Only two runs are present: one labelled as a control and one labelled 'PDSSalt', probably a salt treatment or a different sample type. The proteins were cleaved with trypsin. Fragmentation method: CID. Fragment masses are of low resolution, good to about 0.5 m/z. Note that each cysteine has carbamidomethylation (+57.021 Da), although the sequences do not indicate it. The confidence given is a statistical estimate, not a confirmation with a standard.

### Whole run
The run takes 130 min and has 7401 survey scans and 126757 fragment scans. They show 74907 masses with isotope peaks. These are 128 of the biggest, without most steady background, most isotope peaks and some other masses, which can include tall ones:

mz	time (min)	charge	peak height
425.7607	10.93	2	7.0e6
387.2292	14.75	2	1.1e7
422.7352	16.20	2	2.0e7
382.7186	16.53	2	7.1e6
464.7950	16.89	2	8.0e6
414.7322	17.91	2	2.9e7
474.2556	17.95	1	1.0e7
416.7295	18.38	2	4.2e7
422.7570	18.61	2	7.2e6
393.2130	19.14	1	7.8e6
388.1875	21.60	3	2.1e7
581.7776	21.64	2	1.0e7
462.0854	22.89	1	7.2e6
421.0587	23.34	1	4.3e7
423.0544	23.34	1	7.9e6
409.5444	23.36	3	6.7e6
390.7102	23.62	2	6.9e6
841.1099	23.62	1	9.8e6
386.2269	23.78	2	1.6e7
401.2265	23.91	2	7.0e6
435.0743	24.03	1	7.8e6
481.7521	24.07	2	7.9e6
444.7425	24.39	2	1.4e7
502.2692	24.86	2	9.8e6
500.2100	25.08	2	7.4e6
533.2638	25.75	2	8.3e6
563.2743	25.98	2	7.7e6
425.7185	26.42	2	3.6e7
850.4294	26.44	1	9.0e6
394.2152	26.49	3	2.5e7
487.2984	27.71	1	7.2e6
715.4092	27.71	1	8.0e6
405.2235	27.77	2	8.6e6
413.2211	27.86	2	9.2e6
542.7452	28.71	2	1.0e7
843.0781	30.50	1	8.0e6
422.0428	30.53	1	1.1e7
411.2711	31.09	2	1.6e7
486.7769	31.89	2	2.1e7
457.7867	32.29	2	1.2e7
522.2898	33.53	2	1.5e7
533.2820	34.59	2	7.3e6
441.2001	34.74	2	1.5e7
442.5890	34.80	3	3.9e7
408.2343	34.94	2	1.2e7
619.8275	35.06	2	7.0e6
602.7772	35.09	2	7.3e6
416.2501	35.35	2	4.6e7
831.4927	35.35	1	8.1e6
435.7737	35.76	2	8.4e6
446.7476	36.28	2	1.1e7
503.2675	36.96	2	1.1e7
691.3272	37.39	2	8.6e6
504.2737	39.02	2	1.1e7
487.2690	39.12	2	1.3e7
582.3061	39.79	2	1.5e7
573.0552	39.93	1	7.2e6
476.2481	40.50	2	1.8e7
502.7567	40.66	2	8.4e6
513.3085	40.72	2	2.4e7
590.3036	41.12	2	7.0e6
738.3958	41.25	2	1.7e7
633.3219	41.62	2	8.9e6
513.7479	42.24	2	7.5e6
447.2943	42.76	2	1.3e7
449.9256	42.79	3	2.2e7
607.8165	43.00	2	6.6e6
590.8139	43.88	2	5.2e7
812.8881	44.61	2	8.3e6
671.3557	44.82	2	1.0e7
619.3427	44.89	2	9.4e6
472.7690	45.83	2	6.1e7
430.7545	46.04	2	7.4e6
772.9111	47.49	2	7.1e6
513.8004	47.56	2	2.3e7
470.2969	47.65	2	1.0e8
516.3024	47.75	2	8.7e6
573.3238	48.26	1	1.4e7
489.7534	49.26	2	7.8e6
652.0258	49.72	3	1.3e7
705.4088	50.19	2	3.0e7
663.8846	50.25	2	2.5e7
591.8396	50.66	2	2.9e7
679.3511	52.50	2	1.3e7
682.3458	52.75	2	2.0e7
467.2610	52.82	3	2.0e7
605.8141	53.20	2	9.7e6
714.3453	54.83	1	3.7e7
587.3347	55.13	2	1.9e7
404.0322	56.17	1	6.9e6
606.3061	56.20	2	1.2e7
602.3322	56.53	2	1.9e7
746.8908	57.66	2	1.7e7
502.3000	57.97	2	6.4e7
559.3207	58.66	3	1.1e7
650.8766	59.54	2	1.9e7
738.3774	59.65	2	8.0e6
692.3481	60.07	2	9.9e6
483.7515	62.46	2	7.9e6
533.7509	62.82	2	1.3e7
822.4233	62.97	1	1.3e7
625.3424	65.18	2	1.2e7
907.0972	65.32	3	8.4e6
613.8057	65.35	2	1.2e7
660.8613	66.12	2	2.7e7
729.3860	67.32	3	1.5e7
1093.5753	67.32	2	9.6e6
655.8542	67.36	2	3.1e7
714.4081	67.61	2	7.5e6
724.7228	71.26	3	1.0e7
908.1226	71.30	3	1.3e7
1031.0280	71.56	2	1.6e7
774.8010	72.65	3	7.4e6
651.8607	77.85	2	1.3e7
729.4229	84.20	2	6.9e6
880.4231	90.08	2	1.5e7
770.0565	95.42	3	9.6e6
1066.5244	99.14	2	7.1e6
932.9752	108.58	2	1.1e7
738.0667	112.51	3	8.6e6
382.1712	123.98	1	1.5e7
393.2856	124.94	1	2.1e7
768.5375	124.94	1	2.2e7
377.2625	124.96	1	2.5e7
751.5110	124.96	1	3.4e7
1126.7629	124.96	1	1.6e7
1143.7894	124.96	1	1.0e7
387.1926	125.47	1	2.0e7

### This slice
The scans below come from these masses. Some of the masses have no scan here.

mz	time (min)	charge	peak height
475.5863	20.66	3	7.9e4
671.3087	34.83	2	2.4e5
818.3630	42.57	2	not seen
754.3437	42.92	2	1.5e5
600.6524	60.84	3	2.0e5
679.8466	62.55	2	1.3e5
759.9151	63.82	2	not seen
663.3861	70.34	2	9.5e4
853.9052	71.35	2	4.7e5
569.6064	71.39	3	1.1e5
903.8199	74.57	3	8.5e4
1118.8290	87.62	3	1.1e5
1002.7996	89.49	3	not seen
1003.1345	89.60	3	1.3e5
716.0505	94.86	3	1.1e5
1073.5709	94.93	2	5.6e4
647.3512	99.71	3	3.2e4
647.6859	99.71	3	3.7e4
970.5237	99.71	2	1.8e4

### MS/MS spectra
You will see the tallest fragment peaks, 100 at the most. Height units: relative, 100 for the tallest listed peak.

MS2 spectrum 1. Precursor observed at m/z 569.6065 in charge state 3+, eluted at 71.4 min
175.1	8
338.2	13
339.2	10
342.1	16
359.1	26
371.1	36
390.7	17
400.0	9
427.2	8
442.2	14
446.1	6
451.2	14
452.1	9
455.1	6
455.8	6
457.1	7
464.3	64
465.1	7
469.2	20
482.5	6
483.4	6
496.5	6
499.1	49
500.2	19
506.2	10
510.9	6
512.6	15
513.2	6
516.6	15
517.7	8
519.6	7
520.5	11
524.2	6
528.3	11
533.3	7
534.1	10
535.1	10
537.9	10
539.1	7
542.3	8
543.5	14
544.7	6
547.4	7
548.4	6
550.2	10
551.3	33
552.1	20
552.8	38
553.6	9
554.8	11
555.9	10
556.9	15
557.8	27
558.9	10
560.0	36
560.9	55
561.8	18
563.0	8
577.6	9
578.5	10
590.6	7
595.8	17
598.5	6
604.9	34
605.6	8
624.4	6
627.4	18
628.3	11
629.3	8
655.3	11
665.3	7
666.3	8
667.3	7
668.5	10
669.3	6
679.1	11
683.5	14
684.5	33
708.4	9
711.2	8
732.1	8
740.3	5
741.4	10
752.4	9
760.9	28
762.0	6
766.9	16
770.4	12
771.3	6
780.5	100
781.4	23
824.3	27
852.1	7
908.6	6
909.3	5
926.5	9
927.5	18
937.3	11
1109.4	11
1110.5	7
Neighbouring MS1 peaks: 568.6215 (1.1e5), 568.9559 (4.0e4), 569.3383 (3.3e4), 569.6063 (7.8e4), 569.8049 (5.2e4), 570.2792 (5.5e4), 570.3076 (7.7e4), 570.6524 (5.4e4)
Assignment: DAYDDMLLDGVQPVR
Chance of being right: 99%
Lower-ranked matches: none in contention
Peak labels:
175.1	y1
371.1	y3
442.2	y8^2+
469.2	b8^2+
499.1	y4
500.2	y4 13C
595.8	b11-18^2+
598.5	y5
604.9	b11^2+
655.3	y6
708.4	b13-18^2+
711.2	b6
760.9	y13^2+
766.9	b14^2+
770.4	y7
771.3	y7 13C
824.3	b7
937.3	b8
1109.4	b10
1110.5	b10 13C

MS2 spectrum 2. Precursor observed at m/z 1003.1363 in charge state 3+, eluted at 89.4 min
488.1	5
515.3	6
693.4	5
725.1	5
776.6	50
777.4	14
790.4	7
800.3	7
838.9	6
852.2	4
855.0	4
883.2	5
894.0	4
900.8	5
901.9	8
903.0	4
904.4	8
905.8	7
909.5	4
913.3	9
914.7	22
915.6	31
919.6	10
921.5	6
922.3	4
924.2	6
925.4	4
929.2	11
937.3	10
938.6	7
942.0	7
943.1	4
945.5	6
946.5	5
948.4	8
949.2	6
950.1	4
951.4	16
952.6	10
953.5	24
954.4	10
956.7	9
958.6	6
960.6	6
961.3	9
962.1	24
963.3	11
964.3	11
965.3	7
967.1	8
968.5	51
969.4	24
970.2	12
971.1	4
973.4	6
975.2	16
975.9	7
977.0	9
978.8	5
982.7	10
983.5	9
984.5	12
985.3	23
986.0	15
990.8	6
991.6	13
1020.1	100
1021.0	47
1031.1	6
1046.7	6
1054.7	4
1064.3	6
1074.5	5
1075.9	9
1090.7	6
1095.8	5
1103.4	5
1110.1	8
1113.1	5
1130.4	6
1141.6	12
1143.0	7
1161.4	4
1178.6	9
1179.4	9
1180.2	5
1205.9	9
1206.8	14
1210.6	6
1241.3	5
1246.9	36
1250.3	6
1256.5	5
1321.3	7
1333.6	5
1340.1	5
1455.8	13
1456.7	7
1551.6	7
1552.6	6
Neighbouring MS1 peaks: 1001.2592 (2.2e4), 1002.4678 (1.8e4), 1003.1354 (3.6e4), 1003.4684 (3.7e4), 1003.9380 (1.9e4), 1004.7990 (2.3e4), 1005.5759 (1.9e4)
Assignment: DVNWPLGWPIGGYPGPQGPYYCAAGADK with an M+1 precursor
Chance of being right: 90%
Lower-ranked matches: none in contention
Peak labels:
776.6	y15^2+
914.7	y18^2+
951.4	b8-17
952.6	b8-17 13C
968.5	b8
969.4	b8 13C
986.0	b19-18^2+
1020.1	y20^2+
1113.1	y21^2+
1141.6	y22^2+
1178.6	b10
1246.9	y24^2+
1455.8	b13
1456.7	b13 13C
1551.6	y15
1552.6	y15 13C

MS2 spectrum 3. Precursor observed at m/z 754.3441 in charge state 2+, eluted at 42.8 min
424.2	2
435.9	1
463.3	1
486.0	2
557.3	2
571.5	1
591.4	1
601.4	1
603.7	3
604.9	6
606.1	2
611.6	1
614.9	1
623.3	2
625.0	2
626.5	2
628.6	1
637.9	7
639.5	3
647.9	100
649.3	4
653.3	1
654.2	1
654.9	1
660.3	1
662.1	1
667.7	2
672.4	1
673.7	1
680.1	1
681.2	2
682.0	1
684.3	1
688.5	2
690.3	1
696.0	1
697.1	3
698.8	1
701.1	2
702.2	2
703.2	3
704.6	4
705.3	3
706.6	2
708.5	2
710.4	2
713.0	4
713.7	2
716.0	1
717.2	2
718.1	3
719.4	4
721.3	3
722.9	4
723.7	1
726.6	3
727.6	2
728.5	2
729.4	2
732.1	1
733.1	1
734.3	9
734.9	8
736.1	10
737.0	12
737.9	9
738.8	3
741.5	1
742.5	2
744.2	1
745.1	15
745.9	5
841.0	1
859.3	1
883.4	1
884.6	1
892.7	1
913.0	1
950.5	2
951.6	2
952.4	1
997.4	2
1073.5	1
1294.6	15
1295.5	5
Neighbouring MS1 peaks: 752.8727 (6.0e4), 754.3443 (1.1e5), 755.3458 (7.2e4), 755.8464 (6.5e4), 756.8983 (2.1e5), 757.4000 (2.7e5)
Assignment: NVPEANAYWDNSK
Chance of being right: 98%
Lower-ranked matches: none in contention
Peak labels:
647.9	y11^2+
649.3	y5
745.1	parent-18^2+
1294.6	y11
1295.5	y11 13C

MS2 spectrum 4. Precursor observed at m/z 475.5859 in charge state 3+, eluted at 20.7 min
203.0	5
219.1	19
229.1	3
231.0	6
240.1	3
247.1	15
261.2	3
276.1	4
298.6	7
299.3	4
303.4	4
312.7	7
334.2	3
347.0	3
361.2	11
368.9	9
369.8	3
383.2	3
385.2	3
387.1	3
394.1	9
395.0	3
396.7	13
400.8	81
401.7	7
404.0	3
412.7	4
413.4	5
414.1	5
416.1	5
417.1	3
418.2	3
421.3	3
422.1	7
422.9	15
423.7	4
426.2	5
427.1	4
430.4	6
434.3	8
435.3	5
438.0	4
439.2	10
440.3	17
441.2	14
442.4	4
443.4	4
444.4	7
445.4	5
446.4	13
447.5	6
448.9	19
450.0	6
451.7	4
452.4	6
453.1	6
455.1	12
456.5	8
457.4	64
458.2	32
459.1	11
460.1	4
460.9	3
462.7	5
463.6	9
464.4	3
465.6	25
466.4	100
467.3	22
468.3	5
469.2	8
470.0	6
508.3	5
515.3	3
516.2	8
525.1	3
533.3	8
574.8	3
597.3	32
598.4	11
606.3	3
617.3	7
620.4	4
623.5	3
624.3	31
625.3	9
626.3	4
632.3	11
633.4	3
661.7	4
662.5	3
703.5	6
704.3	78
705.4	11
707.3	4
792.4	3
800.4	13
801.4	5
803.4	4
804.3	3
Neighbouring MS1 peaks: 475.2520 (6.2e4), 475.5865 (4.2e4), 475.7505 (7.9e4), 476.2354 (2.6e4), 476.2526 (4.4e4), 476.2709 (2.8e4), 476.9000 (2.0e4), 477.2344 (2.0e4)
Assignment: TEKPPAPAVQEEK with an M+1 precursor
Chance of being right: 99%
Lower-ranked matches: none in contention
Peak labels:
231.0	b2
276.1	y2
361.2	b7^2+
396.7	b8^2+
400.8	y7^2+
439.2	b4-17
446.4	b9^2+
469.2	parent-18^3+
597.3	y11^2+
624.3	b6
625.3	b6 13C
632.3	y5
633.4	y5 13C
792.4	b8
800.4	y7
801.4	y7 13C

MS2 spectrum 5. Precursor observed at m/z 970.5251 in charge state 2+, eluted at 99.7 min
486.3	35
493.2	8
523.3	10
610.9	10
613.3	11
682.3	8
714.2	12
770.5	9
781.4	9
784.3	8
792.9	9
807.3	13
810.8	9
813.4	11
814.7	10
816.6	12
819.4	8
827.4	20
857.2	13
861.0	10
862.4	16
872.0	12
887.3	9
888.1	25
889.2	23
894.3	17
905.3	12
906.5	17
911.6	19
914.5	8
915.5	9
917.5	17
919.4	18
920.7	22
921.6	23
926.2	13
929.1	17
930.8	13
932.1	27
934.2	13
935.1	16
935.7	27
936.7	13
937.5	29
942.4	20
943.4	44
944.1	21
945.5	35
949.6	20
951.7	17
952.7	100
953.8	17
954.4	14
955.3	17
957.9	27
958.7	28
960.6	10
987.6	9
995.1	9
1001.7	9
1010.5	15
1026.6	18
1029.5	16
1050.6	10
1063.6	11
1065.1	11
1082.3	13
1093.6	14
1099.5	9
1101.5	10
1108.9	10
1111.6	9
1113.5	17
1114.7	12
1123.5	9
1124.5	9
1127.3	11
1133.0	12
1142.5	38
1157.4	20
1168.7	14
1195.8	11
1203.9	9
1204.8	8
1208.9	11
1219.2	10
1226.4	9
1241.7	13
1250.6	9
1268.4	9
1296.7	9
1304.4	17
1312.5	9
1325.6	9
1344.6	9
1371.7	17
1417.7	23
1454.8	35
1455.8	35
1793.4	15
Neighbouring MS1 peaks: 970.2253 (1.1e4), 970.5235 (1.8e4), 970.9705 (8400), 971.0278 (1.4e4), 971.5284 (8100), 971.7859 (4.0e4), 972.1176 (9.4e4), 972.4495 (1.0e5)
Assignment: CPSAVLAVLDSLVEPLEK
Chance of being right: 90%
Lower-ranked matches: none in contention
Peak labels:
486.3	y4
714.2	y6
770.5	a8
827.4	y7
911.6	b9
914.5	y8
1026.6	b10
1029.5	y9
1113.5	b11
1142.5	y10
1241.7	y11
1312.5	y12
1325.6	b13
1454.8	b14
1455.8	b14 13C

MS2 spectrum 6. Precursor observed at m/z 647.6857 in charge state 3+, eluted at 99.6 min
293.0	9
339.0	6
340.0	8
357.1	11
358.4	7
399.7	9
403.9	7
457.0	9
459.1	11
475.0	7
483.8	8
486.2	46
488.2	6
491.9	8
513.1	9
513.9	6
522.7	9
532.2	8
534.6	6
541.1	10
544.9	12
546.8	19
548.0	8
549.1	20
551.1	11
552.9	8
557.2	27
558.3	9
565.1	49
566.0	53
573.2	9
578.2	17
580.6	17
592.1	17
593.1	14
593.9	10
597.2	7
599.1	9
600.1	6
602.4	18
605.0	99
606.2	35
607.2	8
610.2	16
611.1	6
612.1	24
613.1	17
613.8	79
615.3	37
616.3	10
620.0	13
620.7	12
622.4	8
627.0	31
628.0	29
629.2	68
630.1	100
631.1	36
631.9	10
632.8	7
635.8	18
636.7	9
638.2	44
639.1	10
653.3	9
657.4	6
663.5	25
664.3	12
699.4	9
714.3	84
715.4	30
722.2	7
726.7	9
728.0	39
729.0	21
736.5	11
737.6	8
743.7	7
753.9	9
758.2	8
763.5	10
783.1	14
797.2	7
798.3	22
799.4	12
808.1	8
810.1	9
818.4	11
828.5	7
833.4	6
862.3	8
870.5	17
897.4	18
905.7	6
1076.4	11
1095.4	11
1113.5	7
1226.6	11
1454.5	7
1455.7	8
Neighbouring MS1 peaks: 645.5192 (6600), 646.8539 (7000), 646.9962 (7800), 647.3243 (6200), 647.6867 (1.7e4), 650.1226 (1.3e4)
Assignment: CPSAVLAVLDSLVEPLEK with an M+1 precursor
Chance of being right: 90%
Lower-ranked matches: none in contention
Peak labels:
486.2	y4
513.9	b10^2+
557.2	b11^2+
597.2	y5-18
605.0	b12-18^2+
610.2	b6-18
611.1	b6-18 13C
613.8	b12^2+
615.3	y5
616.3	y5 13C
663.5	b13^2+
699.4	b7
714.3	y6
715.4	y6 13C
728.0	b14^2+
798.3	b8 or y15^2+
897.4	b17^2+ or y8-17
1113.5	b11
1226.6	b12
1454.5	b14
1455.7	b14 13C

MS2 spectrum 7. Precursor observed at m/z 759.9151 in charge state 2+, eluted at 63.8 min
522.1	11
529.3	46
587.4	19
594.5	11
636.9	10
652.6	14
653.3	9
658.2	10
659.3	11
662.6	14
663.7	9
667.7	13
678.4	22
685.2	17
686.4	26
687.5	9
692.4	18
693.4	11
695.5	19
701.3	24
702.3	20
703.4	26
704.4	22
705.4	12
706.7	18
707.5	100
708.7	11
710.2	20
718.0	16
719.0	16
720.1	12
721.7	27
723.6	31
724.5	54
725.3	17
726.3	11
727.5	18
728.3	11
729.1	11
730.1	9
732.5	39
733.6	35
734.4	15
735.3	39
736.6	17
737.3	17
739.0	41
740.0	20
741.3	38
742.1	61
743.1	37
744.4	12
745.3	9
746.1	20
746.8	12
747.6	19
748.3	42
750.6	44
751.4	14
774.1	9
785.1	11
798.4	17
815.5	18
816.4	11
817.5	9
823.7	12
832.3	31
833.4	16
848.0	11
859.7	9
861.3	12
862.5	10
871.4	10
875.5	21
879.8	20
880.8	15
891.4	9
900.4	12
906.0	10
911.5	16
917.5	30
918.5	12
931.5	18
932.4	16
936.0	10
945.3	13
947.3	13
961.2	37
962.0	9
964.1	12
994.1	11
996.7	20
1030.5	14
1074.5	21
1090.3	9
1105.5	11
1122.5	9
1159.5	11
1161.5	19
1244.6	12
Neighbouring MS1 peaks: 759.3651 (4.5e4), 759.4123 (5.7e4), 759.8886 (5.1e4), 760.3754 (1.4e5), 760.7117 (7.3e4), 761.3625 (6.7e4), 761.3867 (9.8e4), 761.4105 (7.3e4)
Assignment: ESGAVYLIDNPIVK with an M+1 precursor
Chance of being right: 70%
Lower-ranked matches: none in contention
Peak labels:
685.2	y6
750.6	parent-18^2+
798.4	y7
815.5	b8-18
816.4	b8-18 13C
911.5	y8
1074.5	y9
1159.5	b11

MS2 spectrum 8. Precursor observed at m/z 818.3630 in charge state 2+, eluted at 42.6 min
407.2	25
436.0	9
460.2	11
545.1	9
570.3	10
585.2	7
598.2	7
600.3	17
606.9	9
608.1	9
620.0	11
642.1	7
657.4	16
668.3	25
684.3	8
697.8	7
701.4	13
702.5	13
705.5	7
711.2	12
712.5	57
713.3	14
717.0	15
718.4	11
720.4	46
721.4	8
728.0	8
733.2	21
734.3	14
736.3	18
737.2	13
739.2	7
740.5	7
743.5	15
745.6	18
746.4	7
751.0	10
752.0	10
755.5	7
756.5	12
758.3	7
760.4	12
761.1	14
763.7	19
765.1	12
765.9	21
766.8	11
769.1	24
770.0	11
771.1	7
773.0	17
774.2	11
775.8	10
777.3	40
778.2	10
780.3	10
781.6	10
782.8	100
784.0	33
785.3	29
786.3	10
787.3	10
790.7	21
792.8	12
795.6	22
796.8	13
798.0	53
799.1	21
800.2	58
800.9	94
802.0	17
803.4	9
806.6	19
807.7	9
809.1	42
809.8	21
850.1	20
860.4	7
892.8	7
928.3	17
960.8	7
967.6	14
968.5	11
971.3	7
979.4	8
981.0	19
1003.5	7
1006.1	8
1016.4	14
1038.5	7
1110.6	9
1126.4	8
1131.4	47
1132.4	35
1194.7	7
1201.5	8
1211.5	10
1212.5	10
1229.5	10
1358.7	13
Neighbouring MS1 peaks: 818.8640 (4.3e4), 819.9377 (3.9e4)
Assignment: YNGGIDTEESYPYK
Chance of being right: 90%
Lower-ranked matches: none in contention
Peak labels:
407.2	y3
570.3	y4
657.4	y5
809.1	parent-18^2+
979.4	b9
1016.4	y8
1038.5	a10
1131.4	y9
1132.4	y9 13C
1211.5	b11-18
1212.5	b11-18 13C
1229.5	b11
1358.7	y12

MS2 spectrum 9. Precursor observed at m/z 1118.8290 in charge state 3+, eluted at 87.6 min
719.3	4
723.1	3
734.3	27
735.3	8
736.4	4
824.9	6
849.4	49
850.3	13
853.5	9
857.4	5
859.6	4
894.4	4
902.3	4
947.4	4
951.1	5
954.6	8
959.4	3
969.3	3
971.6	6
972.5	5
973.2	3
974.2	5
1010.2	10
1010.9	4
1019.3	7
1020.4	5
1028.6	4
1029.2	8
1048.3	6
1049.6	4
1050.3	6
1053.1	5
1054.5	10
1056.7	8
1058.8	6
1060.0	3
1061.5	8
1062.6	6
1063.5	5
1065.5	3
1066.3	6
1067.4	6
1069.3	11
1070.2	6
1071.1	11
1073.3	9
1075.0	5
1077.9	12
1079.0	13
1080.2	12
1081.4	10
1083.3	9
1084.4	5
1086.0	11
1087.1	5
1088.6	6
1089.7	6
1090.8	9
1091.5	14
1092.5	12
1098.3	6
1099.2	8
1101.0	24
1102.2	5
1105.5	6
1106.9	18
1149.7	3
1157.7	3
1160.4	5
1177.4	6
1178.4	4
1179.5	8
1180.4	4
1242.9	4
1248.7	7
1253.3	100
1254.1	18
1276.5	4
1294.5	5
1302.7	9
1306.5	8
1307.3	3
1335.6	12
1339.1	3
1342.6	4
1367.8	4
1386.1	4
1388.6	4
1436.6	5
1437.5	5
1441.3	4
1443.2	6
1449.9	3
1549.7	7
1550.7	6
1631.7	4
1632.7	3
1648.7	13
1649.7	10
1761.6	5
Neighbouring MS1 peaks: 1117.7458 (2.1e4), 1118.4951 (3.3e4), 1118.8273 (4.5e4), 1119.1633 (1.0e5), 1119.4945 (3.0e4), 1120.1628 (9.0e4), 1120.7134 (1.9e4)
Assignment: NPEDPDAYYNWALVLQESADNVDPNSDSSK with an M+1 precursor
Chance of being right: 90%
Lower-ranked matches: none in contention
Peak labels:
734.3	y7
735.3	y7 13C
849.4	y8
850.3	y8 13C
853.5	y16^2+
902.3	b8
1010.2	b17^2+
1065.5	b9
1079.0	y20-18^2+
1177.4	y11
1178.4	y11 13C
1179.5	b10
1180.4	b10 13C
1253.3	b22^2+
1335.6	y13
1436.6	b12
1437.5	b12 13C
1549.7	b13
1550.7	b13 13C
1648.7	b14
1649.7	b14 13C

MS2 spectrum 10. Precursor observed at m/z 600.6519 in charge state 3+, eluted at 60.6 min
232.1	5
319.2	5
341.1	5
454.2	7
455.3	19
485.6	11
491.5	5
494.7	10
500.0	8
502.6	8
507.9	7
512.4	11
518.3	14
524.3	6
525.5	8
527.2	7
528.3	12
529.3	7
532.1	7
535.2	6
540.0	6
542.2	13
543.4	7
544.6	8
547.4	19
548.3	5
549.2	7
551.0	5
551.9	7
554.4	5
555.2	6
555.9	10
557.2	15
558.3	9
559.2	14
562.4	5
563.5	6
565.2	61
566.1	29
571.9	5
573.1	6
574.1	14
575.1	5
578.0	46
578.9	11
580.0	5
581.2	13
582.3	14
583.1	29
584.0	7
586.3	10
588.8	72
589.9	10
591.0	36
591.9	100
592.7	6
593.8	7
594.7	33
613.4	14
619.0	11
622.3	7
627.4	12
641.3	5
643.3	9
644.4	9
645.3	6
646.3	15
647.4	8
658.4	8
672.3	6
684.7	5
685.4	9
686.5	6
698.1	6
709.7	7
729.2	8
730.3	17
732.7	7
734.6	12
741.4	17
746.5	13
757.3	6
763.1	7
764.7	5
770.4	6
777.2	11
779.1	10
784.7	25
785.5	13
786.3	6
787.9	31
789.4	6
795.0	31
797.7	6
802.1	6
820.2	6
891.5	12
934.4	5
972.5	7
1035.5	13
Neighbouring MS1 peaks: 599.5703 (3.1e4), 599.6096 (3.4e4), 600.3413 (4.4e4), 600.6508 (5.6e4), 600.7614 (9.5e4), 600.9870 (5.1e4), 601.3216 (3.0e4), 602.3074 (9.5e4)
Assignment: TRPAAIDALNMVDLSGR
Chance of being right: 99%
Lower-ranked matches: none in contention
Peak labels:
232.1	y2
319.2	y3
455.3	b9^2+
512.4	b10^2+
547.4	y5
548.3	y5 13C
578.0	b11^2+
594.7	parent-18^3+
627.4	b12^2+
646.3	y6
647.4	y6 13C
741.4	b14^2+
891.5	y8

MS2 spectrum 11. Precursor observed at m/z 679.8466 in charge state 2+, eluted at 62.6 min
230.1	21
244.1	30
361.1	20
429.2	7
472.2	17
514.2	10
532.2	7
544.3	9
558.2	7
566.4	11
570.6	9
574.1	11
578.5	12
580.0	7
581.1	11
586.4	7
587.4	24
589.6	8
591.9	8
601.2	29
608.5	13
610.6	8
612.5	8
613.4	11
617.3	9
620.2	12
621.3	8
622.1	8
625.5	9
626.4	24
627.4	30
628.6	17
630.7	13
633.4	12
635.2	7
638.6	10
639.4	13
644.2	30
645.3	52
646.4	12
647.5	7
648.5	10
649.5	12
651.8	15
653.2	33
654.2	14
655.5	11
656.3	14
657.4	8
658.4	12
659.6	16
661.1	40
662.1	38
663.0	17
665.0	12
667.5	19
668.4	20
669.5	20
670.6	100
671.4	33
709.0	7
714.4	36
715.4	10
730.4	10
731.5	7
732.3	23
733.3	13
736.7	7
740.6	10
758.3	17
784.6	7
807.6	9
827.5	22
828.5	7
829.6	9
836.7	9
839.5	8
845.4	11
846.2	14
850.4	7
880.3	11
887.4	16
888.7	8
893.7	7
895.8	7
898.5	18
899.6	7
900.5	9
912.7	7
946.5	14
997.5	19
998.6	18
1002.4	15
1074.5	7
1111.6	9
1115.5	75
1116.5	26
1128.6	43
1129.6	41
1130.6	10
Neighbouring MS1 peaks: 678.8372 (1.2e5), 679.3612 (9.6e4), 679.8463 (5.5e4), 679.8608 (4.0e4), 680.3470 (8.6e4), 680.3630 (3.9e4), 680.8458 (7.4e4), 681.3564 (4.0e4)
Assignment: AMEEALIEDIPK
Chance of being right: 99%
Lower-ranked matches: none in contention
Peak labels:
244.1	y2
472.2	y4
514.2	b5-18
532.2	b5
601.2	y5
644.2	y11^2+
645.3	b6
646.4	b6 13C
670.6	parent-18^2+
714.4	y6
715.4	y6 13C
758.3	b7
827.5	y7
828.5	y7 13C
887.4	b8
898.5	y8
899.6	y8 13C
1002.4	b9
1115.5	b10
1116.5	b10 13C

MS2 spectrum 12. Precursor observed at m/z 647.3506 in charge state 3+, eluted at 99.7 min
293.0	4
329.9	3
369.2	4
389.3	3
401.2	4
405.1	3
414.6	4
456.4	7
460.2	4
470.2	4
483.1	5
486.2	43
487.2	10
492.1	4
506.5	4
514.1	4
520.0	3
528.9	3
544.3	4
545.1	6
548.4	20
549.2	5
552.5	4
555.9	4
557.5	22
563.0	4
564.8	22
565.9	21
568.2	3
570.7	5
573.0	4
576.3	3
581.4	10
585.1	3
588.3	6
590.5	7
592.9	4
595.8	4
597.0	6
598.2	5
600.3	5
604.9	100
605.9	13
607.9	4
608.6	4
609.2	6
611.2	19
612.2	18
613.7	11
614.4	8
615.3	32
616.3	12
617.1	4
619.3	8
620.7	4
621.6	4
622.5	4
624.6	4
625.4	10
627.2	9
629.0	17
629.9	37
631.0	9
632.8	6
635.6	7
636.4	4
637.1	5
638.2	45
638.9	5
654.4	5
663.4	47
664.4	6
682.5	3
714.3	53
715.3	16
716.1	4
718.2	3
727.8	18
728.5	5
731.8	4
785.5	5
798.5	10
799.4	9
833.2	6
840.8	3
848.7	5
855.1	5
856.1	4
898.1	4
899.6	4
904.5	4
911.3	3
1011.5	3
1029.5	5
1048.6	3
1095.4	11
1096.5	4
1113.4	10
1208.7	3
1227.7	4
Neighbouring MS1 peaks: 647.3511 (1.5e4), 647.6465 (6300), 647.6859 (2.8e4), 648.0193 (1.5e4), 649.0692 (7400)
The same neutral mass as scan 5, in a different charge state and at about the same time. The peaks in common include that scan's y4, y6 and y9.
Assignment: CPSAVLAVLDSLVEPLEK
Chance of being right: 90%
Lower-ranked matches: none in contention
Peak labels:
486.2	y4
548.4	b11-18^2+
557.5	b11^2+
604.9	b12-18^2+
611.2	b6-17
613.7	b12^2+
615.3	y5
616.3	y5 13C
663.4	b13^2+
714.3	y6
715.3	y6 13C
727.8	b14^2+
798.5	y15^2+
1029.5	y9
1095.4	b11-18
1096.5	b11-18 13C

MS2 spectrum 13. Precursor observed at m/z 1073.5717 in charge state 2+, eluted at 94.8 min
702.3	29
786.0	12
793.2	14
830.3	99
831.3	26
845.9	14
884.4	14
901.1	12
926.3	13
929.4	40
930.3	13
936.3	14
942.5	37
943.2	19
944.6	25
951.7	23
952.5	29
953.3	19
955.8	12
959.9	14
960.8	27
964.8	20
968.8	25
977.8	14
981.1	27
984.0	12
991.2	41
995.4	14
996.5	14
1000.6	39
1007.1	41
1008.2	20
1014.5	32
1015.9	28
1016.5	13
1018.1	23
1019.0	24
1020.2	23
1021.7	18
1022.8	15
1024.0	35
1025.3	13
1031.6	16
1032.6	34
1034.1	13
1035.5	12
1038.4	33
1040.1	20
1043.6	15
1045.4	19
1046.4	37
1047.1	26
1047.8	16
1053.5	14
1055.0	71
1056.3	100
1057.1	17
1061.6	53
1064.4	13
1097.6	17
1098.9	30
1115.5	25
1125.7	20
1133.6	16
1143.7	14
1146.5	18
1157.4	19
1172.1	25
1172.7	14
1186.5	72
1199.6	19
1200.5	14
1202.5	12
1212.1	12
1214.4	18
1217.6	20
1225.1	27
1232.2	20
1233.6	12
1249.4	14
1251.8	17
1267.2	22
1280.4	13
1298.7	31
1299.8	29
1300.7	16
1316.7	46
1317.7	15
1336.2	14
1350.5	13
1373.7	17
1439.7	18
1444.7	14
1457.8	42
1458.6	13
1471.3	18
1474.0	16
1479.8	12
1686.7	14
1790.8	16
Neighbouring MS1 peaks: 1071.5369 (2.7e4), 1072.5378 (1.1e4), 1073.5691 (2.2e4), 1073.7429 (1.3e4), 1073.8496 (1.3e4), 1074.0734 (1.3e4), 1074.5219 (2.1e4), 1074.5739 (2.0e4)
Assignment: ILYDALGTLADAVGAELNQAK
Chance of being right: 99%
Lower-ranked matches: none in contention
Peak labels:
702.3	y6
786.0	y16^2+
830.3	y8
831.3	y8 13C
929.4	y9
930.3	y9 13C
942.5	b9-18
1000.6	y10
1031.6	b10
1097.6	y11-18
1115.5	y11
1146.5	b11
1186.5	y12
1199.6	b12-18
1200.5	b12-18 13C
1217.6	b12
1298.7	b13-18
1299.8	b13-18 13C
1316.7	b13
1317.7	b13 13C
1373.7	b14
1439.7	y15-18
1444.7	b15
1457.8	y15
1458.6	y15 13C

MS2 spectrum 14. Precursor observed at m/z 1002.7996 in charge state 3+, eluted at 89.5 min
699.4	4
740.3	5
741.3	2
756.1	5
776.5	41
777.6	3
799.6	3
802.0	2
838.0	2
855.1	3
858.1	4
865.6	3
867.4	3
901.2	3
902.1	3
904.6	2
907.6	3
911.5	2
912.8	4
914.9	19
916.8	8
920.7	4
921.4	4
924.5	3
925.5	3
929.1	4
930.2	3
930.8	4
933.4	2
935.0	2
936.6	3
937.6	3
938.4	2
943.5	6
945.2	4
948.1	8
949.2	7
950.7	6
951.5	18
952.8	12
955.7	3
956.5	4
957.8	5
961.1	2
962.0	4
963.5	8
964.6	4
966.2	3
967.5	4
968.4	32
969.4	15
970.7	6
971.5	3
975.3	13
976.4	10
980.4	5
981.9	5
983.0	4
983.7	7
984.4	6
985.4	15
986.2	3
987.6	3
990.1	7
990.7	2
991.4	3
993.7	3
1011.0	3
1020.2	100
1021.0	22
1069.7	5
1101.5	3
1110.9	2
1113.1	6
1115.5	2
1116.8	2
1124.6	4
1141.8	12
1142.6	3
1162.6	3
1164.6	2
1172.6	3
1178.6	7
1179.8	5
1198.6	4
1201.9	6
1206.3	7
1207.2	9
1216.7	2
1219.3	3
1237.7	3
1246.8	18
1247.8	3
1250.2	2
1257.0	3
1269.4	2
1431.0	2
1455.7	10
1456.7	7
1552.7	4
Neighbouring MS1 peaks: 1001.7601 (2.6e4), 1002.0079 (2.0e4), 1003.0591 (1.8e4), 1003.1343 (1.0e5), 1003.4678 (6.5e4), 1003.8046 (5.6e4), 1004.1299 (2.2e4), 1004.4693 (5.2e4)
Assignment: DVNWPLGWPIGGYPGPQGPYYCAAGADK
Chance of being right: 90%
Lower-ranked matches: none in contention
Peak labels:
776.5	y15^2+
914.9	y18^2+
951.5	b8-17
968.4	b8
969.4	b8 13C
1020.2	y20^2+
1115.5	y10
1141.8	y22^2+
1172.6	y11
1178.6	b10
1179.8	b10 13C
1246.8	y24^2+
1455.7	b13
1456.7	b13 13C
1552.7	b14

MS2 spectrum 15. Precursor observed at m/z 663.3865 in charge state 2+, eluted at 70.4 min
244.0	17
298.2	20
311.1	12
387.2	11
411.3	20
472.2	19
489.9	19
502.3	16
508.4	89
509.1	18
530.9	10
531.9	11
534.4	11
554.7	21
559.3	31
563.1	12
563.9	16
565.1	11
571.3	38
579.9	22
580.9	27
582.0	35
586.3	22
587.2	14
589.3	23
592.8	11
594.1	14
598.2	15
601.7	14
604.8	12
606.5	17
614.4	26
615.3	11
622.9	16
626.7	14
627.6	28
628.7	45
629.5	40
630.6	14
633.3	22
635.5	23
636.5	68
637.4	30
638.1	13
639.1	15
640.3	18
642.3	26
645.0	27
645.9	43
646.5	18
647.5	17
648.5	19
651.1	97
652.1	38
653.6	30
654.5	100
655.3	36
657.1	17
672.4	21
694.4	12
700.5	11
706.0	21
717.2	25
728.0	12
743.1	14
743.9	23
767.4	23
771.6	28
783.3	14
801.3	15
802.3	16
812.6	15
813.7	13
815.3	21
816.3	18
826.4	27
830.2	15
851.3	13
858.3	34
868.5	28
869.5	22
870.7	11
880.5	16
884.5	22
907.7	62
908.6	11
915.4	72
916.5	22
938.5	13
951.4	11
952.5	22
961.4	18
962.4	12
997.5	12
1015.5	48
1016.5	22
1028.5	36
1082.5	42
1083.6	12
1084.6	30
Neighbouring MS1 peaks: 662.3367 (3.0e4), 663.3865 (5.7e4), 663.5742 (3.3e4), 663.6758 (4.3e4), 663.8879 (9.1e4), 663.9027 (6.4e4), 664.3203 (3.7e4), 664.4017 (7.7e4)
Assignment: ALLLGDAISDLPK
Chance of being right: 99%
Lower-ranked matches: none in contention
Peak labels:
244.0	y2
298.2	b3
411.3	b4
472.2	y4
559.3	y5
571.3	y11^2+
654.5	parent-18^2+
672.4	y6
767.4	b8
858.3	y8
915.4	y9
916.5	y9 13C
951.4	b10-18
1028.5	y10
1082.5	b11
1083.6	b11 13C

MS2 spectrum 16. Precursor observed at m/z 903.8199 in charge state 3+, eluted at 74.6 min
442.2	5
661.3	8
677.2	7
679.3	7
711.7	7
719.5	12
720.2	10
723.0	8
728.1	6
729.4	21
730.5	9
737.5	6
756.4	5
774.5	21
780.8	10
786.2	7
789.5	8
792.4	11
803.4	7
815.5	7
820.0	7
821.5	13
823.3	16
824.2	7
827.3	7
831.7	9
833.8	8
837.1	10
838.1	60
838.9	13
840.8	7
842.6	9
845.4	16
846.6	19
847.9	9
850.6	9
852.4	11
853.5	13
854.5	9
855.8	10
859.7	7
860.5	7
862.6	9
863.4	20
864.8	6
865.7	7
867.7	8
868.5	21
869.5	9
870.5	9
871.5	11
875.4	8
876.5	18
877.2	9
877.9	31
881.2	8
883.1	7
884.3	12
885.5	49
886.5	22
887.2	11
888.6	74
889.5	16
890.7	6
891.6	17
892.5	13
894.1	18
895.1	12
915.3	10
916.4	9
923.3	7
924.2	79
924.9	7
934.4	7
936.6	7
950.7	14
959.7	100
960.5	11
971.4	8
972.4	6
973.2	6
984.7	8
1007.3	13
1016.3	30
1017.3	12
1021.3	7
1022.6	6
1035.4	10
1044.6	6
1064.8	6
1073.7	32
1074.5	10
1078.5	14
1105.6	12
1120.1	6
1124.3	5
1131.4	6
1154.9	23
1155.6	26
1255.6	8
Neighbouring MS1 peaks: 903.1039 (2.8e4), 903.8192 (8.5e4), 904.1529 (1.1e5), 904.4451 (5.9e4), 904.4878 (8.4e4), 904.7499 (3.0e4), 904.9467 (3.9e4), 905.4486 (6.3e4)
Assignment: SLSLYDIAATPGVAADVSHINSPALVK
Chance of being right: 90%
Lower-ranked matches: none in contention
Peak labels:
661.3	b6-18
679.3	b6
774.5	b7-18
789.5	y16^2+
792.4	b7
838.1	y17^2+
845.4	b8-18
863.4	b8
888.6	y18^2+
924.2	y19^2+
934.4	b9
959.7	y20^2+
1016.3	y21^2+
1035.4	b10
1073.7	y22^2+

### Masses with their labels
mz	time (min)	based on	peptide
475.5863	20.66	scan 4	TEKPPAPAVQEEK with an M+1 precursor
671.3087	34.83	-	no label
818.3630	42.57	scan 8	YNGGIDTEESYPYK
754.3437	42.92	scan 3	NVPEANAYWDNSK
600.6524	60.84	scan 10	TRPAAIDALNMVDLSGR
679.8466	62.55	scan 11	AMEEALIEDIPK
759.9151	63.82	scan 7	ESGAVYLIDNPIVK with an M+1 precursor (uncertain)
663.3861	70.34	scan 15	ALLLGDAISDLPK
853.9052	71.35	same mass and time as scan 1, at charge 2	DAYDDMLLDGVQPVR
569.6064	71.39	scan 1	DAYDDMLLDGVQPVR
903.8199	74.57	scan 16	SLSLYDIAATPGVAADVSHINSPALVK
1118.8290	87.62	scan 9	NPEDPDAYYNWALVLQESADNVDPNSDSSK with an M+1 precursor
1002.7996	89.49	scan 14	DVNWPLGWPIGGYPGPQGPYYCAAGADK
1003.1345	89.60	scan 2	DVNWPLGWPIGGYPGPQGPYYCAAGADK with an M+1 precursor
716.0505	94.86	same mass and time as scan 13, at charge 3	ILYDALGTLADAVGAELNQAK
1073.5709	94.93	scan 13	ILYDALGTLADAVGAELNQAK
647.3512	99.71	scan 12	CPSAVLAVLDSLVEPLEK
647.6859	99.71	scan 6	CPSAVLAVLDSLVEPLEK with an M+1 precursor
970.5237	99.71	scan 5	CPSAVLAVLDSLVEPLEK